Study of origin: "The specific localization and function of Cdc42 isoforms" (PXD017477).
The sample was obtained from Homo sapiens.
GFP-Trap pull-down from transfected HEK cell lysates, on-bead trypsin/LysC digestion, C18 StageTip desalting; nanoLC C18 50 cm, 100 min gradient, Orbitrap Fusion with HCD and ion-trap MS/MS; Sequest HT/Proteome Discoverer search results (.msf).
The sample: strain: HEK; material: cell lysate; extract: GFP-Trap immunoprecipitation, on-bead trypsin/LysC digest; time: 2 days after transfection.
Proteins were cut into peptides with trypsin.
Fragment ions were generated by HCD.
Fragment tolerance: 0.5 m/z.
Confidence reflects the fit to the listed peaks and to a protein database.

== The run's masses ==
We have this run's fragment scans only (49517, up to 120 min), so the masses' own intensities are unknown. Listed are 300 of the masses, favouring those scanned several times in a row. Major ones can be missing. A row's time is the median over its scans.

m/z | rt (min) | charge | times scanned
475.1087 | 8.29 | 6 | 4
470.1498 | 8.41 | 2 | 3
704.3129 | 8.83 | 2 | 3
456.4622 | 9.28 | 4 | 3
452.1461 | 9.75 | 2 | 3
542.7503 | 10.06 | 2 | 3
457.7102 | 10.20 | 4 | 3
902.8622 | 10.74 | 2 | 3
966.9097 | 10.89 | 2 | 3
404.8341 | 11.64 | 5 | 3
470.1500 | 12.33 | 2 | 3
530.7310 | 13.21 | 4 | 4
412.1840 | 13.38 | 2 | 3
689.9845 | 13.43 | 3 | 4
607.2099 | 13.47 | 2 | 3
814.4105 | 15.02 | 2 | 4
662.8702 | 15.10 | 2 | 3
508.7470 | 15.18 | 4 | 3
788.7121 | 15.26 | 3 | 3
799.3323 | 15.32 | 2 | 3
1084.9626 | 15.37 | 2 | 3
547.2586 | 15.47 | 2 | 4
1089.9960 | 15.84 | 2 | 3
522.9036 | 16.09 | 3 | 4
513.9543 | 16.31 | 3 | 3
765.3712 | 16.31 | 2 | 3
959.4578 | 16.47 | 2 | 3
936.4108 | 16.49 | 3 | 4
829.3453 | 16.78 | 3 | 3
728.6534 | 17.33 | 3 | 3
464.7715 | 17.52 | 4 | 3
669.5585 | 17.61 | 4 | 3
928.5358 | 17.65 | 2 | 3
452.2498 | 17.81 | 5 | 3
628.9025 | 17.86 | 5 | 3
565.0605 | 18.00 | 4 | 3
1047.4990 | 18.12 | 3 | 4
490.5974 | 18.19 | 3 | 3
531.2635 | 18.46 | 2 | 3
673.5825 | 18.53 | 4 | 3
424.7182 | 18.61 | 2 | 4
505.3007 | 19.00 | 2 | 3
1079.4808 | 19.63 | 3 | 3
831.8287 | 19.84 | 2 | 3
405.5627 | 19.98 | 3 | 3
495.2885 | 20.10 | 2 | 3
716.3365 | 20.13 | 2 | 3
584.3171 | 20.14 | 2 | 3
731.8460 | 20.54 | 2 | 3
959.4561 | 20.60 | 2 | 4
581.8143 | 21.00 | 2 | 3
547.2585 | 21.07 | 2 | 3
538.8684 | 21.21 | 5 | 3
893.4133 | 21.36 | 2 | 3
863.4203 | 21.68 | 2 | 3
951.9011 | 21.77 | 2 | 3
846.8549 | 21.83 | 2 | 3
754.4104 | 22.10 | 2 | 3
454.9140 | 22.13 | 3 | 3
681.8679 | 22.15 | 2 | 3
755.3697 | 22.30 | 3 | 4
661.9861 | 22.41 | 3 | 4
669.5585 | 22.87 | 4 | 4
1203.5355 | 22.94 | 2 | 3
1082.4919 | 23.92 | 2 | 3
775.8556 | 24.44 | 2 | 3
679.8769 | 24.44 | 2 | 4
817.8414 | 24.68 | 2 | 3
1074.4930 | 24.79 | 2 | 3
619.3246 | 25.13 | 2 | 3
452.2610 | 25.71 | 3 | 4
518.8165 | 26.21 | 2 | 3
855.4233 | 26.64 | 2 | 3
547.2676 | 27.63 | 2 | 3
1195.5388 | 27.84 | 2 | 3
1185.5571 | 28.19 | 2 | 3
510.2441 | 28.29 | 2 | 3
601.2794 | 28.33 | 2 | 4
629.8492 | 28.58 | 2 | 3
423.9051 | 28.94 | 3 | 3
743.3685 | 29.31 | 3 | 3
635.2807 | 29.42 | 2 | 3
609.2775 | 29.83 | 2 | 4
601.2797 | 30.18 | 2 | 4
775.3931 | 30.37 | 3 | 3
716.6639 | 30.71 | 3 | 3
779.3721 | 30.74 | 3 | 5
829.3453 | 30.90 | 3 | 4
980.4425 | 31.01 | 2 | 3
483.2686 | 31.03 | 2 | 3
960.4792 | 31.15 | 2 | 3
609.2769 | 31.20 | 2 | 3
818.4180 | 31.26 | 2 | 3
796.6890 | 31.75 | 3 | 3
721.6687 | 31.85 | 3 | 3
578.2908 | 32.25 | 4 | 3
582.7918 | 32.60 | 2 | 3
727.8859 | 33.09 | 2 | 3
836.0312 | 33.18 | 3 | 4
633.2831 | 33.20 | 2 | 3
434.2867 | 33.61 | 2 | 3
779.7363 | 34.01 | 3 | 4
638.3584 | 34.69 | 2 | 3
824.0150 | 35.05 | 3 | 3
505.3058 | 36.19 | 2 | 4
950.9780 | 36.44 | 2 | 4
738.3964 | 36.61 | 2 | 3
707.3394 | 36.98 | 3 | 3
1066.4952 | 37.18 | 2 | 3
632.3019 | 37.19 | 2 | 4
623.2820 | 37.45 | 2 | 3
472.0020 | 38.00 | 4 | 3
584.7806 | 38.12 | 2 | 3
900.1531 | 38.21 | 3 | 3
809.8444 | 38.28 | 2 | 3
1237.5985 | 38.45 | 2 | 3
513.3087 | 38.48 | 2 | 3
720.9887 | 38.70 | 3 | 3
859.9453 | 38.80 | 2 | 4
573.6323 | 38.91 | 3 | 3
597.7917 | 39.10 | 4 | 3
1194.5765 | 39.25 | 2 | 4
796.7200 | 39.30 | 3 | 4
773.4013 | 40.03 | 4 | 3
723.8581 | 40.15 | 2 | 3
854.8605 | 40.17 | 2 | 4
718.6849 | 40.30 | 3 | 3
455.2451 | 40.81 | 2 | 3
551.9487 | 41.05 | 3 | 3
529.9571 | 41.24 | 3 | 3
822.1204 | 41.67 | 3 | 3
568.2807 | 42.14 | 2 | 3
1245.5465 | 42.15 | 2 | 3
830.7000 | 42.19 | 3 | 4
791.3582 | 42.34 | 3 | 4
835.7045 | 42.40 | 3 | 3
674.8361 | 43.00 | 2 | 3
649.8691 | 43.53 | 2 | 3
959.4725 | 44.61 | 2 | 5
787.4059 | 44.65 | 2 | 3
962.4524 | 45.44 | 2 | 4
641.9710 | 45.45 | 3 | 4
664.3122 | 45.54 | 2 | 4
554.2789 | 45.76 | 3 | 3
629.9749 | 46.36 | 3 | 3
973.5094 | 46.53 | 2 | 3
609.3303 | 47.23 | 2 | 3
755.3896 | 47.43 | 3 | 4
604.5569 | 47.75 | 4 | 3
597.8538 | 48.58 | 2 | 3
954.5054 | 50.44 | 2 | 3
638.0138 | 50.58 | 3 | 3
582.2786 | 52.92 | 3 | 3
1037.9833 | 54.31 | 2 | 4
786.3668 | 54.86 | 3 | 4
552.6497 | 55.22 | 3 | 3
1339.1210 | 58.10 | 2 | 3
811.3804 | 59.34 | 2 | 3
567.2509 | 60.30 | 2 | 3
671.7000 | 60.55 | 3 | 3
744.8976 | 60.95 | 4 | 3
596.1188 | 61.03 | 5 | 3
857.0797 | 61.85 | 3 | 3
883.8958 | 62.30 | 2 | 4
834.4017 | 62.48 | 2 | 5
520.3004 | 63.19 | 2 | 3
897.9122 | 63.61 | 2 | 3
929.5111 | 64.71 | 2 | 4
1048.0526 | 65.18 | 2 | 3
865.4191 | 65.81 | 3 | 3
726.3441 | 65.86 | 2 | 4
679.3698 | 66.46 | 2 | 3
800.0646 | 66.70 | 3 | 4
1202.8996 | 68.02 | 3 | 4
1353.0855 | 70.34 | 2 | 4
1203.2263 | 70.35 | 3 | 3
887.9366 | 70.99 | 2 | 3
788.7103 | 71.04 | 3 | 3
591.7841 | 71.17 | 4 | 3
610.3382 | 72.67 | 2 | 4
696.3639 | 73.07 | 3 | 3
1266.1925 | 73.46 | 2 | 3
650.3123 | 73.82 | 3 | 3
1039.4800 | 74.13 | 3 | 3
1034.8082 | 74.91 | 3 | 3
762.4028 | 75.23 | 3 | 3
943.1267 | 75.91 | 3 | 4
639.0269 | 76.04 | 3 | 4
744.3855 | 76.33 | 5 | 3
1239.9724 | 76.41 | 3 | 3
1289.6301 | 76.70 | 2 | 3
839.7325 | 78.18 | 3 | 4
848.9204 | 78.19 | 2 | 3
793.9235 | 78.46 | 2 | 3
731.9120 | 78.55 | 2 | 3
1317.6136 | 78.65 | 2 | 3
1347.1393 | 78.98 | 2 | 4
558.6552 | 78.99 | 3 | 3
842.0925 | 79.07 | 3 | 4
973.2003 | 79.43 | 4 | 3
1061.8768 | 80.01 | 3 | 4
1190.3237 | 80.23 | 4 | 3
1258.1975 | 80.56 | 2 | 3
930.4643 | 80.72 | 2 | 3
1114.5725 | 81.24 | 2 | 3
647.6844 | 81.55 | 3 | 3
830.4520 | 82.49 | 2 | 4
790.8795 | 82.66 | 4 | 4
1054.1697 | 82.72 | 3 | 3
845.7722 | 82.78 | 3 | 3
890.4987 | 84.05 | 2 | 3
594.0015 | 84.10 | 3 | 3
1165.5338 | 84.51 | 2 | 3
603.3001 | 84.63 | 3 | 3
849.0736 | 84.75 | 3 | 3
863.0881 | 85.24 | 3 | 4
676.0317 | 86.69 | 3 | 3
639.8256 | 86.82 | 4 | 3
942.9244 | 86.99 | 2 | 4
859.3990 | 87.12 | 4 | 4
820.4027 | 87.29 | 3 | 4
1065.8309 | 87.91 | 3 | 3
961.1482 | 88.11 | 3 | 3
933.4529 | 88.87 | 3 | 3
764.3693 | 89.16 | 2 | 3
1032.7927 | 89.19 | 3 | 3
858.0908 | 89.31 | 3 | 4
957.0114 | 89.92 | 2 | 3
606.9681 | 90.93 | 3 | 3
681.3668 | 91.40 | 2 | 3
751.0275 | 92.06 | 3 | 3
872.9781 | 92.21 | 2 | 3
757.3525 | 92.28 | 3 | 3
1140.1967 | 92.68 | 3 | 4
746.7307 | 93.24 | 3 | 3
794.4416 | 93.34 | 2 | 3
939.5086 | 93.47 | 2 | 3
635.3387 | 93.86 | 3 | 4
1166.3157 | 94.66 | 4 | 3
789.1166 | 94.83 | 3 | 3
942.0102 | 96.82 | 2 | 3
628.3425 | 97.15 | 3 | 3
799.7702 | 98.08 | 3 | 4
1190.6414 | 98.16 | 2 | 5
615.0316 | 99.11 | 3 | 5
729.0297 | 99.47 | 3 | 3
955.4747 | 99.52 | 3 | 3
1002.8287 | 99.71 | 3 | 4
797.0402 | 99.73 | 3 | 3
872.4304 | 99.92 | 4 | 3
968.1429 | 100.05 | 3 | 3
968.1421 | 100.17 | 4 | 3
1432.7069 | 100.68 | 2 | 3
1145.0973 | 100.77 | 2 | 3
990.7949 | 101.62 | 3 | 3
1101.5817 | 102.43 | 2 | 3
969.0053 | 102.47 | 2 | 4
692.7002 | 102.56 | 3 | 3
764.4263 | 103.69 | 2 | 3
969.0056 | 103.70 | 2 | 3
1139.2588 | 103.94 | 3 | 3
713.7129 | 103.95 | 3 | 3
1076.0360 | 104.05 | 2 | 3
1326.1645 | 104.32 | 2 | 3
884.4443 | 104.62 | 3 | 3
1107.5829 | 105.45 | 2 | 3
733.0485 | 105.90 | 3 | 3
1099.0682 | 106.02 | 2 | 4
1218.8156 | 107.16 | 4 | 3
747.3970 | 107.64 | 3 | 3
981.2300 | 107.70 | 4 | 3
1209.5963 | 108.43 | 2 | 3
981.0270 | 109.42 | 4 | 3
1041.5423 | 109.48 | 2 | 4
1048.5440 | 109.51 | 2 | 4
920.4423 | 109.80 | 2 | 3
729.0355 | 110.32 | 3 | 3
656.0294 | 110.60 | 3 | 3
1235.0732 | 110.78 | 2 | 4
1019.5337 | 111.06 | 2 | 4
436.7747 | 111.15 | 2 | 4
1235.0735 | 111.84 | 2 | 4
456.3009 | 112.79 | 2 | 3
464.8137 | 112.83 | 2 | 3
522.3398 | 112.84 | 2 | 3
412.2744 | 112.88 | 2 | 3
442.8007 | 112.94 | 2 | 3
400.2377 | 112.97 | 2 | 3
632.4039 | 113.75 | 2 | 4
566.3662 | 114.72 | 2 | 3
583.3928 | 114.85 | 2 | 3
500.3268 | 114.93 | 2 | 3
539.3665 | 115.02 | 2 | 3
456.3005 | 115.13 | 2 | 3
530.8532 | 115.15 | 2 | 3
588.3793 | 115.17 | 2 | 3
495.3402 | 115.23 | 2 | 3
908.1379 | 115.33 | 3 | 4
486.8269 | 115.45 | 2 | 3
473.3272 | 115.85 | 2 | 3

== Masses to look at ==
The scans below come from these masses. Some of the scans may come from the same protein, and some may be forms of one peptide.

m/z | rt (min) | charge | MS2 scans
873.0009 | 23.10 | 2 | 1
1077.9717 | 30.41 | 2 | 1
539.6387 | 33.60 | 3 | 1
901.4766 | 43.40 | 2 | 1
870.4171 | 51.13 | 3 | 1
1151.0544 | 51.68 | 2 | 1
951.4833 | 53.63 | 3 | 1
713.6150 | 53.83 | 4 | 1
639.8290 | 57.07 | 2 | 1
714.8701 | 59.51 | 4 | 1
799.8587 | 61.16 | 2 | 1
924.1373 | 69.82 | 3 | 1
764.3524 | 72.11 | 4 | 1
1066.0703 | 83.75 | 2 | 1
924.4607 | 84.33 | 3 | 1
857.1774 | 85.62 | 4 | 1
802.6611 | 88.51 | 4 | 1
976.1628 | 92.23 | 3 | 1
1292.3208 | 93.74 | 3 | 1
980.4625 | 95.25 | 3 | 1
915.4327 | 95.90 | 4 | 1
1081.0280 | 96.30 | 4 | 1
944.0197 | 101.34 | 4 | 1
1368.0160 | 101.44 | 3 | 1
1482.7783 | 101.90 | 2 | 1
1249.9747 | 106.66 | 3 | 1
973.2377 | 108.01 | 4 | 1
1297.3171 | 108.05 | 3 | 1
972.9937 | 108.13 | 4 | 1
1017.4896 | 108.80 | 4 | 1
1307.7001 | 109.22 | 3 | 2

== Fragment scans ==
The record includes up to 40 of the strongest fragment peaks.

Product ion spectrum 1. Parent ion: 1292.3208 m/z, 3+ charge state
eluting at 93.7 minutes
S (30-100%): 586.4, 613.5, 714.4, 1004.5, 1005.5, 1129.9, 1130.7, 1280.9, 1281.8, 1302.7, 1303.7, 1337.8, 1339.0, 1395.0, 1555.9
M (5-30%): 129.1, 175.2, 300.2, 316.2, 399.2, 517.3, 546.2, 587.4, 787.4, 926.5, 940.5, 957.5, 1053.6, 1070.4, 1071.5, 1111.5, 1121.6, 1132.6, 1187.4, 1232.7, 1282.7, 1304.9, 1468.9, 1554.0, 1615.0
Leading candidate: ILQGNENGNFIISTDPNTNEGVLCVVKPLNYEVNR isolated at M+1 - leaning
From: Desmocollin-1 (DSC1, Q08554), a common contaminant, if the peptide is right
Peak annotations:
* 175.2 = y1
* 517.3 = y4
* 940.5 = b9
* 1004.5 = y8
* 1005.5 = y8 isotope
* 1070.4 = b10-NH3
* 1071.5 = b10-NH3 isotope
* 1129.9 = y20^2+
* 1132.6 = y9
* 1187.4 = y21^2+
* 1280.9 = y23^2+
* 1337.8 = y24^2+

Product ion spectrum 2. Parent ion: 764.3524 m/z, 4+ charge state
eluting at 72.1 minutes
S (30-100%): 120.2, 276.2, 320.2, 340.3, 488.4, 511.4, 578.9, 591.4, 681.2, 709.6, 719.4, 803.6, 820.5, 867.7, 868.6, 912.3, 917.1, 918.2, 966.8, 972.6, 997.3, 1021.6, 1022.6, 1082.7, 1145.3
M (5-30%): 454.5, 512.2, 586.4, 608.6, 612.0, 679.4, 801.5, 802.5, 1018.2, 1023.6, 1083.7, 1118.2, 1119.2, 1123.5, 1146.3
Leading candidate: ANFDKESERHFIMQVVCEATQCPDTR - fairly confident
From: Importin subunit beta-1 (KPNB1, Q14974)
Peak annotations:
* 120.2 = imm(F)
* 276.2 = y2
* 488.4 = y4
* 578.9 = b14^3+
* 591.4 = y5
* 612.0 = y11^2+ or b15^3+
* 679.4 = b17^3+
* 719.4 = y6
* 802.5 = y7-H2O
* 803.6 = b13^2+
* 820.5 = y7
* 867.7 = b14^2+
* 917.1 = b15^2+
* 966.8 = b16^2+
* 1018.2 = b17^2+
* 1082.7 = b18^2+
* 1118.2 = b19^2+
* 1123.5 = y10

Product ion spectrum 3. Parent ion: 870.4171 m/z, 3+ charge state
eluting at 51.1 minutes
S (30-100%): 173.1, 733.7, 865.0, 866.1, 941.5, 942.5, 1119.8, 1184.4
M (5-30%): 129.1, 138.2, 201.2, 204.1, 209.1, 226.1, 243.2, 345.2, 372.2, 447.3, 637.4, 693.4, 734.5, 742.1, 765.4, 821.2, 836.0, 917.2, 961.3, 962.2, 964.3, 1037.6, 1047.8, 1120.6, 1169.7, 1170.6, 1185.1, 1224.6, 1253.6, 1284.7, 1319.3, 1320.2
Leading candidate: NKEGSGDGGRAELNPWPEYIYTR - fairly confident
From: Threonine--tRNA ligase 1, cytoplasmic (TARS1, P26639)
Peak annotations:
* 226.1 = b2-NH3
* 243.2 = b2
* 372.2 = b3
* 693.4 = b14^2+
* 742.1 = b15^2+
* 941.5 = y7
* 942.5 = y7 isotope
* 961.3 = y16^2+
* 1047.8 = y18^2+
* 1119.8 = y20^2+
* 1184.4 = y21^2+
* 1224.6 = y9
* 1253.6 = b13-H2O

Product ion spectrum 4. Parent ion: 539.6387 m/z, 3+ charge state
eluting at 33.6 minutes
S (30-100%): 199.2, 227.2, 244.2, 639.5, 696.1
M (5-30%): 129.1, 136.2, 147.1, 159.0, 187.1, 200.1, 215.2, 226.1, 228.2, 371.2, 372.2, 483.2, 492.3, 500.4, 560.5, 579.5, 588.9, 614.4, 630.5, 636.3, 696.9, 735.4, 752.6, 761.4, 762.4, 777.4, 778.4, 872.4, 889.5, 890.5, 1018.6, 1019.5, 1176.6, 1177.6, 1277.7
Leading candidate: LLITGTEQFNQKPK - confident
From: Golgi-specific brefeldin A-resistance guanine nucleotide exchange factor 1 (GBF1, Q92538)
Peak annotations:
* 129.1 = y1-H2O
* 147.1 = y1
* 187.1 = y3^2+
* 199.2 = a2
* 226.1 = y2-H2O
* 227.2 = b2
* 244.2 = y2
* 372.2 = y3
* 500.4 = y4
* 560.5 = y9^2+
* 588.9 = y10^2+
* 614.4 = y5
* 630.5 = y11-H2O^2+
* 639.5 = y11^2+
* 696.1 = y12^2+
* 752.6 = y13^2+
* 761.4 = y6
* 762.4 = y6 isotope
* 872.4 = y7-NH3
* 889.5 = y7
* 890.5 = y7 isotope
* 1018.6 = y8
* 1019.5 = y8 isotope
* 1176.6 = y10
* 1177.6 = y10 isotope
* 1277.7 = y11

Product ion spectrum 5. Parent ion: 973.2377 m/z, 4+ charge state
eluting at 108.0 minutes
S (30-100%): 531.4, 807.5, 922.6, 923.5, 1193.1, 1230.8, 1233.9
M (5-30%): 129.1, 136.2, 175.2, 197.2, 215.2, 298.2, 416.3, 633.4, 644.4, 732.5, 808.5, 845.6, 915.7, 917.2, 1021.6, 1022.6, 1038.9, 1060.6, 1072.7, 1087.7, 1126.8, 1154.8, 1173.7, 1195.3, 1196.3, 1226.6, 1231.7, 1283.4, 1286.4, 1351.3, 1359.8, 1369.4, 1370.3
Leading candidate: KYLEVVLNTLQQASQAQVDKSDYDMVDYLNELR isolated at M+1 - leaning
From: Importin subunit beta-1 (KPNB1, Q14974), if the peptide is right
Peak annotations:
* 136.2 = imm(Y)
* 175.2 = y1
* 531.4 = y4
* 633.4 = b5
* 644.4 = y5
* 732.5 = b6
* 807.5 = y6
* 808.5 = y6 isotope
* 845.6 = b7
* 922.6 = y7
* 923.5 = y7 isotope
* 1021.6 = y8
* 1022.6 = y8 isotope
* 1060.6 = b9
* 1087.7 = y18^2+
* 1173.7 = b10
* 1195.3 = y20^2+
* 1230.8 = y21^2+
* 1369.4 = b24^2+

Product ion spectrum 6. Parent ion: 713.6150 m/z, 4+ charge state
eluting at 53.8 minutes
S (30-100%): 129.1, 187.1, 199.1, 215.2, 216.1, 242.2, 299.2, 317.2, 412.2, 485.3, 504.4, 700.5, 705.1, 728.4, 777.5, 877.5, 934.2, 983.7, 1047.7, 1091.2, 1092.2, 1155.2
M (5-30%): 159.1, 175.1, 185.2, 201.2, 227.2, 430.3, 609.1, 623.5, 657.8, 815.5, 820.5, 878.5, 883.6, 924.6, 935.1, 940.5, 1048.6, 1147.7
Leading candidate: SQTIIQSGAVIDCEDKNGNTPLHIAAR - fairly confident
From: Serine/threonine-protein phosphatase 6 regulatory ankyrin repeat subunit A (ANKRD28, O15084)
Peak annotations:
* 159.1 = y3^2+ or b3^2+
* 175.1 = y1
* 199.1 = b2-NH3
* 216.1 = b2
* 299.2 = y3-H2O or b3-H2O
* 317.2 = y3 or b3
* 412.2 = y4-H2O or b4-H2O
* 430.3 = y4 or b4
* 777.5 = y7
* 815.5 = b8
* 877.5 = y16^2+
* 934.2 = y17^2+
* 983.7 = y18^2+
* 1047.7 = y20^2+
* 1091.2 = y21^2+
* 1155.2 = y22^2+

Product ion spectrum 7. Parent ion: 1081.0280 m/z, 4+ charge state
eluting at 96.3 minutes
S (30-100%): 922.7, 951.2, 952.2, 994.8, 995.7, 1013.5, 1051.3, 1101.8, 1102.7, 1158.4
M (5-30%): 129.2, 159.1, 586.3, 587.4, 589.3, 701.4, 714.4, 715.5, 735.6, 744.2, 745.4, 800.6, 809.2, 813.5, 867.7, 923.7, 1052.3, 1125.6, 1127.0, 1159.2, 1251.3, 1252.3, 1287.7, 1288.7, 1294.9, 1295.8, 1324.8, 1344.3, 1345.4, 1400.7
Leading candidate: EETPSNRGESTVLSFVSWLTLSGPEQSSVRGPSTENQEAK - fairly confident
From: Golgi-specific brefeldin A-resistance guanine nucleotide exchange factor 1 (GBF1, Q92538)
Peak annotations:
* 129.2 = y1-H2O
* 159.1 = imm(W)
* 589.3 = y5
* 744.2 = b14^2+
* 809.2 = b15-H2O^2+ or y15^2+
* 867.7 = b16^2+
* 922.7 = y17^2+
* 951.2 = y18^2+
* 994.8 = y19^2+
* 1051.3 = y20^2+
* 1101.8 = y21^2+
* 1158.4 = y22^2+
* 1251.3 = y23^2+
* 1287.7 = b12
* 1288.7 = b12 isotope
* 1294.9 = y24^2+
* 1400.7 = b13

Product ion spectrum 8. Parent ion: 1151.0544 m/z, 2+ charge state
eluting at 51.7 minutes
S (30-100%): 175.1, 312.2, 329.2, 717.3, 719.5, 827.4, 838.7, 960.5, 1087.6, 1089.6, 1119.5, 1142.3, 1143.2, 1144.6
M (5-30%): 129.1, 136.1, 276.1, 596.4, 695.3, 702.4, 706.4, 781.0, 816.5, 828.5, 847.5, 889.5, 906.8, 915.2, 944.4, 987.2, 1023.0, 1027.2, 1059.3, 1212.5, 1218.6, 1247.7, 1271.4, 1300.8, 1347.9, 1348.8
Leading candidate: LQANWNRAEEENEFQIPGR - fairly confident
From: Spartin (SPART, Q8N0X7)
Peak annotations:
* 175.1 = y1
* 312.2 = y3-NH3
* 329.2 = y3
* 596.4 = b5-NH3
* 717.3 = y6
* 960.5 = y8
* 987.2 = b16^2+
* 1089.6 = y9
* 1142.3 = precursor-H2O^2+
* 1212.5 = b10
* 1218.6 = y10

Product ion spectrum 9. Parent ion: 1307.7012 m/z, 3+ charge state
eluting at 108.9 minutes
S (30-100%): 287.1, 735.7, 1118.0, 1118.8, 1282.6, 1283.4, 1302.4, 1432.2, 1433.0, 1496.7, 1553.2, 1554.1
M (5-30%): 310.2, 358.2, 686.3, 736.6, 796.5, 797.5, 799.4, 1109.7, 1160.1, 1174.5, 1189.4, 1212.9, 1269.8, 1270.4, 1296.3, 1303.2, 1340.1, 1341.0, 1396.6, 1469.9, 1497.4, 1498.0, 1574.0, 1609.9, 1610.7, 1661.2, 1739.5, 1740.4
Leading candidate: DGNASGTTLLEALDCILPPTRPTDKPLRLPLQDVYK - fairly confident
From: Elongation factor 1-alpha 1 (EEF1A1, P68104) (or a close relative)
Peak annotations:
* 287.1 = b3
* 310.2 = y2
* 358.2 = b4
* 686.3 = b8-H2O
* 735.7 = y12^2+
* 799.4 = b9-H2O
* 1109.7 = b22-H2O^2+
* 1118.0 = y19^2+
* 1160.1 = b23-H2O^2+ or y31^3+
* 1174.5 = y20^2+
* 1269.8 = y35^3+
* 1282.6 = y22^2+
* 1340.1 = y23^2+
* 1396.6 = y24^2+
* 1432.2 = y25^2+
* 1469.9 = y12
* 1496.7 = y26^2+
* 1553.2 = y27^2+
* 1739.5 = y31^2+

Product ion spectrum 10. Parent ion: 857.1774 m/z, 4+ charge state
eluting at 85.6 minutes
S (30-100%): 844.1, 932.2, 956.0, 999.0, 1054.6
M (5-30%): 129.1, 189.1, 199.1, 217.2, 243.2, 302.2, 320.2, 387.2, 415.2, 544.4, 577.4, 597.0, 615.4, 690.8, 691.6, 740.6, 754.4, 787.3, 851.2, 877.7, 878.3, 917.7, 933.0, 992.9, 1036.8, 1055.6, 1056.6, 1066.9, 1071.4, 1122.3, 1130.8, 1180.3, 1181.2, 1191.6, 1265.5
Leading candidate: ESCLEAYTGIVQGLKGDQENVHPDVMLVQPR - fairly confident
From: Importin subunit beta-1 (KPNB1, Q14974)
Peak annotations:
* 189.1 = a2
* 199.1 = b2-H2O
* 217.2 = b2 or b4^2+
* 302.2 = b3-H2O
* 320.2 = b3
* 415.2 = b4-H2O
* 615.4 = b6-H2O
* 754.4 = y20^3+
* 787.3 = y21^3+
* 844.1 = y23^3+
* 877.7 = y24^3+
* 917.7 = y16^2+
* 932.2 = y25^3+
* 956.0 = y26^3+
* 999.0 = y27^3+
* 1054.6 = y9
* 1055.6 = y9 isotope
* 1066.9 = y19^2+
* 1130.8 = y20^2+
* 1180.3 = y21^2+
* 1191.6 = y10
* 1265.5 = y23^2+

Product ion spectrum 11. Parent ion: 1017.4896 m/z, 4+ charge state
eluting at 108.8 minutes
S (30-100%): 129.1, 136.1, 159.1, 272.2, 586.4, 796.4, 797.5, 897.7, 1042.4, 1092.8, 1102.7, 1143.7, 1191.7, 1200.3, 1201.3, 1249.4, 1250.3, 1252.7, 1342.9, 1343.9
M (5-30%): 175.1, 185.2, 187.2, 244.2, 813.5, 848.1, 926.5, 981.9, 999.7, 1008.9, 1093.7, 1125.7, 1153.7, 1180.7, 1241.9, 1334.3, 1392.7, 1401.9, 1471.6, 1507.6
Leading candidate: AMYFTQALQAGTVWVNTYN[+0.9840]IVTCHTPFGGFKESGNGR - tentative; else AMYFTQALQAGTVWVNTYNIVTCHTPFGGFKESGNGR isolated at M+1 - doubtful; else AMYFTQALQAGTVWVN[+0.9840]TYNIVTCHTPFGGFKESGNGR - doubtful
From: Aldehyde dehydrogenase X, mitochondrial (ALDH1B1, P30837), if the peptide is right
Peak annotations, assuming the first:
* 136.1 = imm(Y)
* 159.1 = imm(W)
* 175.1 = y1
* 185.2 = b2-H2O
* 796.4 = b7-NH3
* 797.5 = b7-NH3 isotope
* 813.5 = b7
* 848.1 = y16^2+
* 897.7 = y17^2+
* 926.5 = b8
* 981.9 = y27^3+
* 1092.8 = y20^2+
* 1125.7 = b10
* 1143.7 = y21^2+
* 1250.3 = y23^2+
* 1252.7 = y12
* 1334.3 = y24-H2O^2+
* 1392.7 = y25^2+
* 1471.6 = y27^2+
* 1507.6 = y28^2+

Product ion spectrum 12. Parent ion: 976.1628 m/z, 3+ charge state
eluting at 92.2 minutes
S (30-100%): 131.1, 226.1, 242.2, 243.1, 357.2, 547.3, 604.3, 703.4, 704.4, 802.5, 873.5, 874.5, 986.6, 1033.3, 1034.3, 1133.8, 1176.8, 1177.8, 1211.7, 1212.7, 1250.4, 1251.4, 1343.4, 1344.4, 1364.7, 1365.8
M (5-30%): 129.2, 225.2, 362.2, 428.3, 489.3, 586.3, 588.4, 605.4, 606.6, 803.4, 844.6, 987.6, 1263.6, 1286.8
Leading candidate: LQDAFSSIGQSCHLDLPQIAVVGGQSAGK - fairly confident
From: Dynamin-2 (DNM2, P50570)
Peak annotations:
* 129.2 = y1-H2O or y3-H2O^2+
* 225.2 = b2-NH3
* 242.2 = b2
* 357.2 = b3
* 362.2 = y4
* 428.3 = b4
* 547.3 = y6
* 586.3 = y7-H2O
* 604.3 = y7
* 605.4 = y7 isotope
* 606.6 = y13^2+
* 703.4 = y8
* 704.4 = y8 isotope
* 802.5 = y9
* 803.4 = y9 isotope
* 873.5 = y10
* 874.5 = y10 isotope
* 986.6 = y11
* 987.6 = y11 isotope
* 1033.3 = y21^2+
* 1176.8 = y24^2+
* 1211.7 = y13
* 1212.7 = y13 isotope
* 1250.4 = y25^2+
* 1343.4 = y27^2+

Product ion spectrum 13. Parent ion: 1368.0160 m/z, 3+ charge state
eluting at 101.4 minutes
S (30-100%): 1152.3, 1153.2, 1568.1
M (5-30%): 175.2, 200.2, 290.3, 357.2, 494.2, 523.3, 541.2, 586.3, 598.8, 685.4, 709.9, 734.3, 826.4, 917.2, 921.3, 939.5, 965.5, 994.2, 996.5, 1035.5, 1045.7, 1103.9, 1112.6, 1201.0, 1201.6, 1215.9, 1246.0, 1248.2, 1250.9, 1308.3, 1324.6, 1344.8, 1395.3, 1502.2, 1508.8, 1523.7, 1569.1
Leading candidate: EALNIIGDISTSTVSTPVPPPVDDTWLQ[Deamidated]SASSHSPTPQR - tentative; else EALNIIGDISTSTVSTPVPPPVDDTWLQSASSHSPTPQR isolated at M+1 - doubtful
Deamidation and a 13C precursor both add about 1 Da.
From: Dynamin-2 (DNM2, P50570), if the peptide is right
Peak annotations, assuming the first:
* 175.2 = y1
* 523.3 = b5-H2O
* 541.2 = b5
* 685.4 = y6
* 826.4 = b8
* 939.5 = b9
* 996.5 = y9
* 1045.7 = b21^2+
* 1103.9 = y20^2+
* 1152.3 = y21^2+ or b23^2+
* 1250.9 = y23^2+
* 1344.8 = y25^2+ or b26-H2O^2+

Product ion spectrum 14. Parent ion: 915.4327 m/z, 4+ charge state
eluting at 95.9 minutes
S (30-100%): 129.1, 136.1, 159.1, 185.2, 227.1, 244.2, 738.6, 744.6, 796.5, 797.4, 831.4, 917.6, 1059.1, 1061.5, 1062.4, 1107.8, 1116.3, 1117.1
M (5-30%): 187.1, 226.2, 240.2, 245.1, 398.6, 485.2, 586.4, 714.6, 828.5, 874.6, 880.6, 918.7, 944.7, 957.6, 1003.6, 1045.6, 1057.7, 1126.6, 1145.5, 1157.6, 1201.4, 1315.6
Leading candidate: MGGEDDELKGLLGLPEEETELDNLTEFNTAHNK - fairly confident
From: Nuclear inhibitor of protein phosphatase 1 (PPP1R8, Q12972)
Peak annotations:
* 129.1 = y1-H2O
* 744.6 = y19^3+
* 831.4 = y7
* 1061.5 = y9
* 1116.3 = y19^2+
* 1145.5 = b11
* 1157.6 = y10-NH3 or y31^3+
* 1201.4 = y21^2+
* 1315.6 = b13

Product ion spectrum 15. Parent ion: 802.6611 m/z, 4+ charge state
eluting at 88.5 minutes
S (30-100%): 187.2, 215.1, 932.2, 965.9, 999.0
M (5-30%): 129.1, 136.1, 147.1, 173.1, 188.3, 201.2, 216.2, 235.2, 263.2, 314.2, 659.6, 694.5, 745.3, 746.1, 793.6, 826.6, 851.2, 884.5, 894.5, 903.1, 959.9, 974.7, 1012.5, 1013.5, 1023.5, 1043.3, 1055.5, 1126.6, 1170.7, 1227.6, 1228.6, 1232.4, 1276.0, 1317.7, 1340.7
Leading candidate: TLVTSGVSSYQHTSVTLEFFETVVRYEK - confident
From: Exportin-T (XPOT, O43592)
Peak annotations:
* 129.1 = y1-H2O
* 136.1 = imm(Y)
* 147.1 = y1
* 187.2 = a2
* 215.1 = b2
* 314.2 = b3
* 659.6 = y10^2+
* 694.5 = y5
* 745.3 = b8
* 793.6 = y6
* 894.5 = y7
* 903.1 = y23^3+
* 932.2 = y24^3+
* 974.7 = y16^2+
* 999.0 = y26^3+
* 1023.5 = y8
* 1043.3 = y17^2+
* 1170.7 = y9
* 1232.4 = y20^2+
* 1276.0 = y21^2+
* 1317.7 = y10

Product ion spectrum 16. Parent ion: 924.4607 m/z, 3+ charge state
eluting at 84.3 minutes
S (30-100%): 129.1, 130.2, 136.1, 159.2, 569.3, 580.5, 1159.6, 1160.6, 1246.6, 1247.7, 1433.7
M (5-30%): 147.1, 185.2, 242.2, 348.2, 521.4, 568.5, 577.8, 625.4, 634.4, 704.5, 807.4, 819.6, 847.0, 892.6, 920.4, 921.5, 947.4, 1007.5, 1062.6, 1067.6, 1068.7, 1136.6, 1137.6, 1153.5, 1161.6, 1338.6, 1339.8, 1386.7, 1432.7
Leading candidate: LQGHQDQIFSLAWSPDGQQLATVCK isolated at M+1 - fairly confident
From: Isoform 3 of Coronin-7 (CORO7, P57737-3) (or a close relative)
Peak annotations:
* 129.1 = y1-H2O
* 147.1 = y1
* 159.2 = imm(W)
* 242.2 = b2
* 521.4 = y5
* 577.8 = b10^2+
* 580.5 = y11^2+
* 625.4 = b11-H2O^2+
* 634.4 = y6
* 807.4 = b7
* 920.4 = b8
* 947.4 = y9
* 1062.6 = y10
* 1067.6 = b9
* 1136.6 = b10-H2O
* 1137.6 = b10-NH3
* 1159.6 = y11
* 1160.6 = y11 isotope
* 1246.6 = y12
* 1247.7 = y12 isotope
* 1338.6 = b12
* 1339.8 = b12 isotope
* 1432.7 = y13

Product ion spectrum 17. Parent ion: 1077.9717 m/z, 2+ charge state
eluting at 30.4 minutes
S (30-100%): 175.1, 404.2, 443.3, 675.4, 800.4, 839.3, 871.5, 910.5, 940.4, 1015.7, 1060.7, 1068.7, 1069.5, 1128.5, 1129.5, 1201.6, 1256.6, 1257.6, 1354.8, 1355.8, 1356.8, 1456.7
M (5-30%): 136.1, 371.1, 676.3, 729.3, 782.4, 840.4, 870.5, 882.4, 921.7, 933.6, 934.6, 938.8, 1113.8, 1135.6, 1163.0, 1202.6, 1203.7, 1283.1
Leading candidate: YGDSEFTVQSTTGHCVHMR - fairly confident
From: Heterogeneous nuclear ribonucleoprotein F (HNRNPF, P52597)
Peak annotations:
* 175.1 = y1
* 443.3 = y3
* 729.3 = y13^2+
* 782.4 = y6
* 800.4 = b7
* 839.3 = y7
* 840.4 = y7 isotope
* 910.5 = y16^2+
* 940.4 = y8
* 1068.7 = precursor-H2O^2+
* 1128.5 = y10
* 1129.5 = y10 isotope
* 1256.6 = y11
* 1257.6 = y11 isotope
* 1355.8 = y12
* 1356.8 = y12 isotope
* 1456.7 = y13

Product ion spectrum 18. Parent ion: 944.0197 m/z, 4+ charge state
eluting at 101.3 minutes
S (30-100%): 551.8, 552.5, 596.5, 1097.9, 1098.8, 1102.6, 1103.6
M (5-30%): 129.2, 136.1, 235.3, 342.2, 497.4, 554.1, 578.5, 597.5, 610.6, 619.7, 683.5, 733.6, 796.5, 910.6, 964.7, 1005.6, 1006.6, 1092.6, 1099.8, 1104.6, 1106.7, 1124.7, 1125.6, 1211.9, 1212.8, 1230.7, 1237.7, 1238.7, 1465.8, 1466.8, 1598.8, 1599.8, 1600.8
Leading candidate: VYSPHVLNLTLIDLPGITKVPVGDQPPDIEYQIK isolated at M+1 - fairly confident
From: Dynamin-2 (DNM2, P50570)
Peak annotations:
* 129.2 = y1-H2O
* 136.1 = imm(Y)
* 235.3 = a2
* 342.2 = b6^2+
* 551.8 = y9^2+
* 619.7 = b11^2+
* 683.5 = b6
* 733.6 = b13^2+
* 796.5 = b7
* 910.6 = b8
* 1005.6 = y8
* 1097.9 = y20^2+
* 1102.6 = y9
* 1103.6 = y9 isotope
* 1106.7 = b10-H2O
* 1124.7 = b10
* 1125.6 = b10 isotope
* 1211.9 = y22^2+
* 1230.7 = y10
* 1237.7 = b11
* 1238.7 = b11 isotope
* 1465.8 = b13
* 1466.8 = b13 isotope
* 1598.8 = y14
* 1599.8 = y14 isotope

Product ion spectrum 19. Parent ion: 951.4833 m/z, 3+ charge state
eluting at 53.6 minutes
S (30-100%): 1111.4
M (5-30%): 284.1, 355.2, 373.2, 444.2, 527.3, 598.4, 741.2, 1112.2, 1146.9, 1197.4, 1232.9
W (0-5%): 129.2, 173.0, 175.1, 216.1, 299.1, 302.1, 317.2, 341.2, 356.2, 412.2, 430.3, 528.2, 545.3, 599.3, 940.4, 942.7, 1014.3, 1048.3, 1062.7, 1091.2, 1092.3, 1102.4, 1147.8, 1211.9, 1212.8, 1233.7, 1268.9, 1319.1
Leading candidate: unknown

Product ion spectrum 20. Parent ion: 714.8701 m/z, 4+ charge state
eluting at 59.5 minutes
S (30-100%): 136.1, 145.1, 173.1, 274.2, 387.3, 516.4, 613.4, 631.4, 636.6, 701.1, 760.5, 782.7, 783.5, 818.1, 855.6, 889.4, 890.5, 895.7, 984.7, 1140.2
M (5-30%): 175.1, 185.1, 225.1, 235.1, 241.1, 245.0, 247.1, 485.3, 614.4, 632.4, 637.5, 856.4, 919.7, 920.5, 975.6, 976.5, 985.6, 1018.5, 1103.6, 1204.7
Leading candidate: TALGVHPETGTGTAYEGFLSVPRPSGVR - fairly confident
From: Serine/threonine-protein kinase MRCK gamma (CDC42BPG, Q6DT37)
Peak annotations:
* 136.1 = imm(Y)
* 145.1 = a2
* 173.1 = b2
* 175.1 = y1
* 274.2 = y2
* 636.6 = y12^2+
* 701.1 = y13^2+
* 760.5 = y22^3+
* 782.7 = y14^2+
* 818.1 = y15^2+
* 895.7 = b18^2+ or y26^3+
* 1103.6 = b12-H2O
* 1204.7 = b13-H2O

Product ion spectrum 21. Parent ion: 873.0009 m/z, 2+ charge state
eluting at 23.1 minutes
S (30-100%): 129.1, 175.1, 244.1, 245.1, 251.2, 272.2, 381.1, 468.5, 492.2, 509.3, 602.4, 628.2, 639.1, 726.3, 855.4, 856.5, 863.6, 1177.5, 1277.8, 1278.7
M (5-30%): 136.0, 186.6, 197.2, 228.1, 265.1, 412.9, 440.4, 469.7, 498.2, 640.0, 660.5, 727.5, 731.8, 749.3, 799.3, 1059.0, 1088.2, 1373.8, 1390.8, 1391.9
Leading candidate: KLLITGTEQFNQKPK - fairly confident
From: Golgi-specific brefeldin A-resistance guanine nucleotide exchange factor 1 (GBF1, Q92538)
Peak annotations:
* 129.1 = y1-H2O
* 244.1 = y2
* 440.4 = a4
* 468.5 = b4
* 1277.8 = y11
* 1278.7 = y11 isotope
* 1373.8 = b12
* 1390.8 = y12
* 1391.9 = y12 isotope

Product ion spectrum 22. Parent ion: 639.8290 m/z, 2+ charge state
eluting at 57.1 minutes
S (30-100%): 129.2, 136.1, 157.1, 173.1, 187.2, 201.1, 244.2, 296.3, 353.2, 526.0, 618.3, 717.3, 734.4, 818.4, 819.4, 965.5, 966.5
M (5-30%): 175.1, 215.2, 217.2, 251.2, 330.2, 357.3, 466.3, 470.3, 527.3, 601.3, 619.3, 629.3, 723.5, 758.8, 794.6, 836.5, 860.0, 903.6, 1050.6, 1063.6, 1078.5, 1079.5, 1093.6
Leading candidate: VTIFTVPENCR - fairly confident
From: Desmocollin-1 (DSC1, Q08554), a common contaminant
Peak annotations:
* 157.1 = y1-H2O
* 173.1 = a2
* 175.1 = y1
* 201.1 = b2
* 296.3 = b3-H2O
* 601.3 = y5-NH3
* 618.3 = y5
* 619.3 = y5 isotope
* 717.3 = y6
* 818.4 = y7
* 819.4 = y7 isotope
* 965.5 = y8
* 966.5 = y8 isotope
* 1078.5 = y9

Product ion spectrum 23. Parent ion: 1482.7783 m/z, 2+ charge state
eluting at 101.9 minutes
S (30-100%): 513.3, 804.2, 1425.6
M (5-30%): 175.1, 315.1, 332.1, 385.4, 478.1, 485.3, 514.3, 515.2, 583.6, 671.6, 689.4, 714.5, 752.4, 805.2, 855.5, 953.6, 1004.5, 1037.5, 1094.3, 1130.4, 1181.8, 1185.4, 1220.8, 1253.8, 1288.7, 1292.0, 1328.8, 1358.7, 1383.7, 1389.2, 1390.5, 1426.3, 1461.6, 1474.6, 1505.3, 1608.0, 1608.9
Relative to scan 9, the neutral mass is about 956.54 Da lighter. Moved by the same mass, divided by the ion's charge: scan 9's y12 to 513.3 (y4 here), y22^2+ to 804.2 (y14^2+ here), y25^2+ to 953.6 (y17^2+ here).
Leading candidate: DGNASGTTLLEALDCILPPTRPTDKPLR - fairly confident
From: Elongation factor 1-alpha 1 (EEF1A1, P68104) (or a close relative)
Peak annotations:
* 175.1 = y1
* 385.4 = y3
* 513.3 = y4
* 514.3 = y4 isotope
* 804.2 = y14^2+
* 953.6 = y17^2+
* 1130.4 = b12
* 1181.8 = y21^2+
* 1358.7 = b14
* 1390.5 = y12
* 1425.6 = y27^2+
* 1461.6 = b15
* 1474.6 = precursor-NH3^2+

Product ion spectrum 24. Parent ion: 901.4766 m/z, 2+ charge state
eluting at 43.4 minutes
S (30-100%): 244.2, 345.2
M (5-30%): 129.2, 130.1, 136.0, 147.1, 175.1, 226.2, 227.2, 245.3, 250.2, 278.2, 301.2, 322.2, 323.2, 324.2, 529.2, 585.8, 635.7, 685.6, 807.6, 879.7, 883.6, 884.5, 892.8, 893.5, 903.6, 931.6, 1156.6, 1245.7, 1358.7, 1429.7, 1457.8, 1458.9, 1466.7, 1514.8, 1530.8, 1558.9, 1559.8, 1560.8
Leading candidate: TSPENVQDRFALVTPK - confident
From: E3 SUMO-protein ligase RanBP2 (RANBP2, P49792)
Peak annotations:
* 129.2 = y1-H2O
* 147.1 = y1
* 226.2 = y2-H2O
* 244.2 = y2
* 345.2 = y3
* 529.2 = b5
* 685.6 = y12-H2O^2+
* 807.6 = y14^2+
* 892.8 = precursor-H2O^2+
* 931.6 = y8
* 1156.6 = b10-H2O
* 1245.7 = b11
* 1358.7 = b12
* 1429.7 = a13
* 1457.8 = b13
* 1458.9 = b13 isotope
* 1530.8 = a14
* 1558.9 = b14
* 1559.8 = b14 isotope

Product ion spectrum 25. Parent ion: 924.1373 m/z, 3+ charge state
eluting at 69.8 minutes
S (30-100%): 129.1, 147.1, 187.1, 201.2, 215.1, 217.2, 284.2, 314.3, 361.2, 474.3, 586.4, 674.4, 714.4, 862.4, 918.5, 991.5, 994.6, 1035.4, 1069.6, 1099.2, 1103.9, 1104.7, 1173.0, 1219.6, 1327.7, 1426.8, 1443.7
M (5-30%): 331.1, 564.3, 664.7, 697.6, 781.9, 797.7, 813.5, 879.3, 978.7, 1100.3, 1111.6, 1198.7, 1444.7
Leading candidate: HTGPGLLSMANQGQNTNNSQFVITLK - leaning
From: E3 SUMO-protein ligase RanBP2 (RANBP2, P49792), if the peptide is right
Peak annotations:
* 129.1 = y1-H2O
* 147.1 = y1
* 361.2 = y3
* 474.3 = y4

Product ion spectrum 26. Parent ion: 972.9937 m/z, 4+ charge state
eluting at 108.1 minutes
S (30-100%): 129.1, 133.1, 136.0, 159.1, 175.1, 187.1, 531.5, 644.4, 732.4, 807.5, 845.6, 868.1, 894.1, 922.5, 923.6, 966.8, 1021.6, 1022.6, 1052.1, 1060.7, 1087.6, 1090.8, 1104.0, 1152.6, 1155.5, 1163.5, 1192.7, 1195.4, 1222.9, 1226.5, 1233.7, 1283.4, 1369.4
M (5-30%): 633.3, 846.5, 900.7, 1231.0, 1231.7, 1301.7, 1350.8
Leading candidate: KYLEVVLNTLQQASQAQVDKSDYDMVDYLNELR - confident
From: Importin subunit beta-1 (KPNB1, Q14974)
Peak annotations:
* 136.0 = imm(Y)
* 175.1 = y1
* 633.3 = b5
* 644.4 = y5
* 732.4 = b6
* 807.5 = y6
* 845.6 = b7
* 894.1 = b16^2+
* 922.5 = y7
* 923.6 = y7 isotope
* 1021.6 = y8
* 1022.6 = y8 isotope
* 1052.1 = y17^2+
* 1060.7 = b9
* 1087.6 = y18^2+
* 1152.6 = y9
* 1195.4 = y20^2+
* 1231.0 = y21^2+
* 1301.7 = b11
* 1369.4 = b24^2+

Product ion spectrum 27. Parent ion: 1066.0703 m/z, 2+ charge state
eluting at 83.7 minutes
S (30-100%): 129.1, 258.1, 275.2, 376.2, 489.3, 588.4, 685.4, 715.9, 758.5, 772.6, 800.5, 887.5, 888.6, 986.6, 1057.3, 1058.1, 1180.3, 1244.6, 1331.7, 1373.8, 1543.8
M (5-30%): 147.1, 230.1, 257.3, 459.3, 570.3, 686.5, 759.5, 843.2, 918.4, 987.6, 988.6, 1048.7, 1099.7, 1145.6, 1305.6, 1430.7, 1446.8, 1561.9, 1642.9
Leading candidate: KLGGTIDDCELVEGLVLTQK - fairly confident
From: T-complex protein 1 subunit delta (CCT4, P50991)
Peak annotations:
* 129.1 = y1-H2O
* 147.1 = y1
* 257.3 = y2-H2O
* 258.1 = y2-NH3
* 275.2 = y2
* 376.2 = y3
* 489.3 = y4
* 570.3 = b6
* 588.4 = y5
* 685.4 = b7
* 686.5 = b7 isotope
* 715.9 = b14^2+
* 758.5 = y7
* 759.5 = y7 isotope
* 772.6 = b15^2+ or y14-H2O^2+
* 800.5 = b8
* 887.5 = y8
* 888.6 = y8 isotope
* 986.6 = y9
* 987.6 = y9 isotope
* 1057.3 = precursor-H2O^2+
* 1099.7 = y10
* 1145.6 = b11
* 1244.6 = b12
* 1331.7 = y12
* 1373.8 = b13
* 1430.7 = b14
* 1446.8 = y13
* 1543.8 = b15
* 1561.9 = y14
* 1642.9 = b16

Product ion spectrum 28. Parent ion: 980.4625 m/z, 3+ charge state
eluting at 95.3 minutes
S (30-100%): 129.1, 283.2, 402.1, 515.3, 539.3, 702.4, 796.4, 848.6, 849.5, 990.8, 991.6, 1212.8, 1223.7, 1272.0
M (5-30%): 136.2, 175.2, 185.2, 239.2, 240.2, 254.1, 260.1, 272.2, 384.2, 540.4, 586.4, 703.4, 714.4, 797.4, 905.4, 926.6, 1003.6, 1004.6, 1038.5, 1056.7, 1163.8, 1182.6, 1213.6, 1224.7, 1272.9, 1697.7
Leading candidate: SGDAAIVDMVPGKPMCVESFSDYPPLGR isolated at M+1 - doubtful
From: Elongation factor 1-alpha 1 (EEF1A1, P68104) (or a close relative), if the peptide is right
Peak annotations:
* 136.2 = imm(Y)
* 175.2 = y1
* 260.1 = b3
* 384.2 = b5-H2O
* 402.1 = b5
* 515.3 = b6
* 539.3 = y5
* 540.4 = y5 isotope
* 586.4 = a7
* 702.4 = y6
* 990.8 = y18^2+
* 1038.5 = b11-H2O
* 1212.8 = y22^2+
* 1213.6 = a13
* 1697.7 = y15

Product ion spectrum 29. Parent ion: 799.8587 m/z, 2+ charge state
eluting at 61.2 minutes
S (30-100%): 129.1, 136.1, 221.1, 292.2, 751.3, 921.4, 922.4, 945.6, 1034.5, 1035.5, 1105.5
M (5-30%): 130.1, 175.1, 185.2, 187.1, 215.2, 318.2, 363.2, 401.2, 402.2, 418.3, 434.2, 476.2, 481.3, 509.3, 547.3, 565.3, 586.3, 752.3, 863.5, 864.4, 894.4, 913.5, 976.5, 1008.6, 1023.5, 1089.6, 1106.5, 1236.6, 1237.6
Leading candidate: YKSWSVPCGPCSER - fairly confident
From: Vascular endothelial growth factor A, long form (VEGFA, P15692)
Peak annotations:
* 175.1 = y1
* 292.2 = b2
* 476.2 = b8^2+ or y4-H2O
* 547.3 = b4-H2O
* 565.3 = b4
* 751.3 = y7
* 752.3 = y7 isotope
* 1008.6 = b9
* 1034.5 = y10
* 1035.5 = y10 isotope
* 1105.5 = b10
* 1106.5 = b10 isotope

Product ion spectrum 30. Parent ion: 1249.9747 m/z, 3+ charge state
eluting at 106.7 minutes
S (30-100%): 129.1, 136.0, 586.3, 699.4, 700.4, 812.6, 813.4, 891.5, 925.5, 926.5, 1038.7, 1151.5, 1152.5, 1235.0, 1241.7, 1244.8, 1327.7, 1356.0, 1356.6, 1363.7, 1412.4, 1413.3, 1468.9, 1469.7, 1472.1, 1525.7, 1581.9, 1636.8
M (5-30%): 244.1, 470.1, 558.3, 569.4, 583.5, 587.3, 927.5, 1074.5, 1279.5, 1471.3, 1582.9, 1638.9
Leading candidate: TKDQILLLIDIEQSYINTNHEDFIGFANAQQR - fairly confident
From: Dynamin-2 (DNM2, P50570)
Peak annotations:
* 136.0 = imm(Y)
* 558.3 = a5
* 569.4 = b5-NH3
* 586.3 = b5
* 587.3 = b5 isotope
* 699.4 = b6
* 812.6 = b7
* 891.5 = y8
* 925.5 = b8
* 926.5 = b8 isotope
* 1038.7 = b9
* 1151.5 = y10
* 1241.7 = y21^2+ or b21^2+
* 1356.0 = y23^2+
* 1363.7 = b23-H2O^2+
* 1412.4 = y24^2+
* 1468.9 = y25^2+
* 1525.7 = y26^2+
* 1581.9 = y27^2+

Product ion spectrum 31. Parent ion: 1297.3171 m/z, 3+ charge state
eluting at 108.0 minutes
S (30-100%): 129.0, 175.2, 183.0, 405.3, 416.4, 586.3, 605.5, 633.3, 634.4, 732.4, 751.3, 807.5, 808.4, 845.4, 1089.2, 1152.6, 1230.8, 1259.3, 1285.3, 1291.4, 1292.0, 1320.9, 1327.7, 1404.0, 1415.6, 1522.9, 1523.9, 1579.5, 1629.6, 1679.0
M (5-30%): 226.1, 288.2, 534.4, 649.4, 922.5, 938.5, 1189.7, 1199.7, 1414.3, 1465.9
Leading candidate: KYLEVVLNTLQQASQAQVDKSDYDMVDYLNELR isolated at M+1 - leaning
From: Importin subunit beta-1 (KPNB1, Q14974), if the peptide is right
Peak annotations:
* 175.2 = y1
* 288.2 = y2
* 405.3 = b3
* 534.4 = b4
* 633.3 = b5
* 732.4 = b6
* 807.5 = y6
* 808.4 = y6 isotope
* 845.4 = b7
* 922.5 = y7
* 938.5 = y15^2+
* 1152.6 = y9
* 1230.8 = y21^2+
* 1415.6 = y24^2+
* 1465.9 = y25^2+
* 1522.9 = y26^2+
* 1579.5 = y27^2+

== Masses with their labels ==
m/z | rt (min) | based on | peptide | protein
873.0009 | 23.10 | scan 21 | KLLITGTEQFNQKPK | GBF1
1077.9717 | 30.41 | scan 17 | YGDSEFTVQSTTGHCVHMR | HNRNPF
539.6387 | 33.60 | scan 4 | LLITGTEQFNQKPK | GBF1
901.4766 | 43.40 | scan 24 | TSPENVQDRFALVTPK | RANBP2
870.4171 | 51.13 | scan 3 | NKEGSGDGGRAELNPWPEYIYTR | TARS1
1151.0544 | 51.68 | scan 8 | LQANWNRAEEENEFQIPGR | SPART
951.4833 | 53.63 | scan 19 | no label | -
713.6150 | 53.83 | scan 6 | SQTIIQSGAVIDCEDKNGNTPLHIAAR | ANKRD28
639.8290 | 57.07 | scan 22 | VTIFTVPENCR | DSC1, a contaminant
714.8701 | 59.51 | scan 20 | TALGVHPETGTGTAYEGFLSVPRPSGVR | CDC42BPG
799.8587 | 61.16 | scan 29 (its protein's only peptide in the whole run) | YKSWSVPCGPCSER | VEGFA (rests on one peptide)
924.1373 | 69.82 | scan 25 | HTGPGLLSMANQGQNTNNSQFVITLK (uncertain) | RANBP2, if the peptide is right
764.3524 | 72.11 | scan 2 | ANFDKESERHFIMQVVCEATQCPDTR | KPNB1
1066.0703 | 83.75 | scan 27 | KLGGTIDDCELVEGLVLTQK | CCT4
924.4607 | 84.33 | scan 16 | LQGHQDQIFSLAWSPDGQQLATVCK isolated at M+1 | CORO7 (or a close relative)
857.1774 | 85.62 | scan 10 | ESCLEAYTGIVQGLKGDQENVHPDVMLVQPR | KPNB1
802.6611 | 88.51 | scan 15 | TLVTSGVSSYQHTSVTLEFFETVVRYEK | XPOT
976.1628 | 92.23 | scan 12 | LQDAFSSIGQSCHLDLPQIAVVGGQSAGK | DNM2
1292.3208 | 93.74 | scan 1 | ILQGNENGNFIISTDPNTNEGVLCVVKPLNYEVNR isolated at M+1 (uncertain) | DSC1, a contaminant, if the peptide is right
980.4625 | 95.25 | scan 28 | SGDAAIVDMVPGKPMCVESFSDYPPLGR isolated at M+1 (only a guess) | EEF1A1 (or a close relative), if the peptide is right
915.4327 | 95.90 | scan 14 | MGGEDDELKGLLGLPEEETELDNLTEFNTAHNK | PPP1R8
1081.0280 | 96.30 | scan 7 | EETPSNRGESTVLSFVSWLTLSGPEQSSVRGPSTENQEAK | GBF1
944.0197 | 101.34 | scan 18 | VYSPHVLNLTLIDLPGITKVPVGDQPPDIEYQIK isolated at M+1 | DNM2
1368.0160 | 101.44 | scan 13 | EALNIIGDISTSTVSTPVPPPVDDTWLQ[Deamidated]SASSHSPTPQR (uncertain) | DNM2, if the peptide is right
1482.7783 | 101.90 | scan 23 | DGNASGTTLLEALDCILPPTRPTDKPLR | EEF1A1 (or a close relative)
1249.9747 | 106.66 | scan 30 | TKDQILLLIDIEQSYINTNHEDFIGFANAQQR | DNM2
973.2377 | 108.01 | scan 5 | KYLEVVLNTLQQASQAQVDKSDYDMVDYLNELR isolated at M+1 (uncertain) | KPNB1, if the peptide is right
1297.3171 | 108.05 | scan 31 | KYLEVVLNTLQQASQAQVDKSDYDMVDYLNELR isolated at M+1 (uncertain) | KPNB1, if the peptide is right
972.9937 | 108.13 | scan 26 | KYLEVVLNTLQQASQAQVDKSDYDMVDYLNELR | KPNB1
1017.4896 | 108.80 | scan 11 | AMYFTQALQAGTVWVNTYN[+0.9840]IVTCHTPFGGFKESGNGR (only a guess) | ALDH1B1, if the peptide is right
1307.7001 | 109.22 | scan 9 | DGNASGTTLLEALDCILPPTRPTDKPLRLPLQDVYK | EEF1A1 (or a close relative)

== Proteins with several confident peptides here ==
- Scans 2, 10 and 26: 3 peptides of Importin subunit beta-1 (KPNB1, Q14974). These scans cover residues 207-232 and 730-793 of its 876 residues. Scans 5 and 31 may belong here too.
- Scans 4, 7 and 21: 3 peptides of Golgi-specific brefeldin A-resistance guanine nucleotide exchange factor 1 (GBF1, Q92538). These scans cover residues 702-716 and 1066-1105 of its 1860 residues.
- Scans 9 and 23: 2 peptides of Elongation factor 1-alpha 1 (EEF1A1, P68104). These scans cover residues 220-255 of its 462 residues. Each could also come from a close relative. Scan 28 may belong here too.
- Scans 12, 18 and 30: 3 peptides of Dynamin-2 (DNM2, P50570). These scans cover residues 16-44, 124-157 and 471-502 of its 870 residues. Scan 13 may belong here too.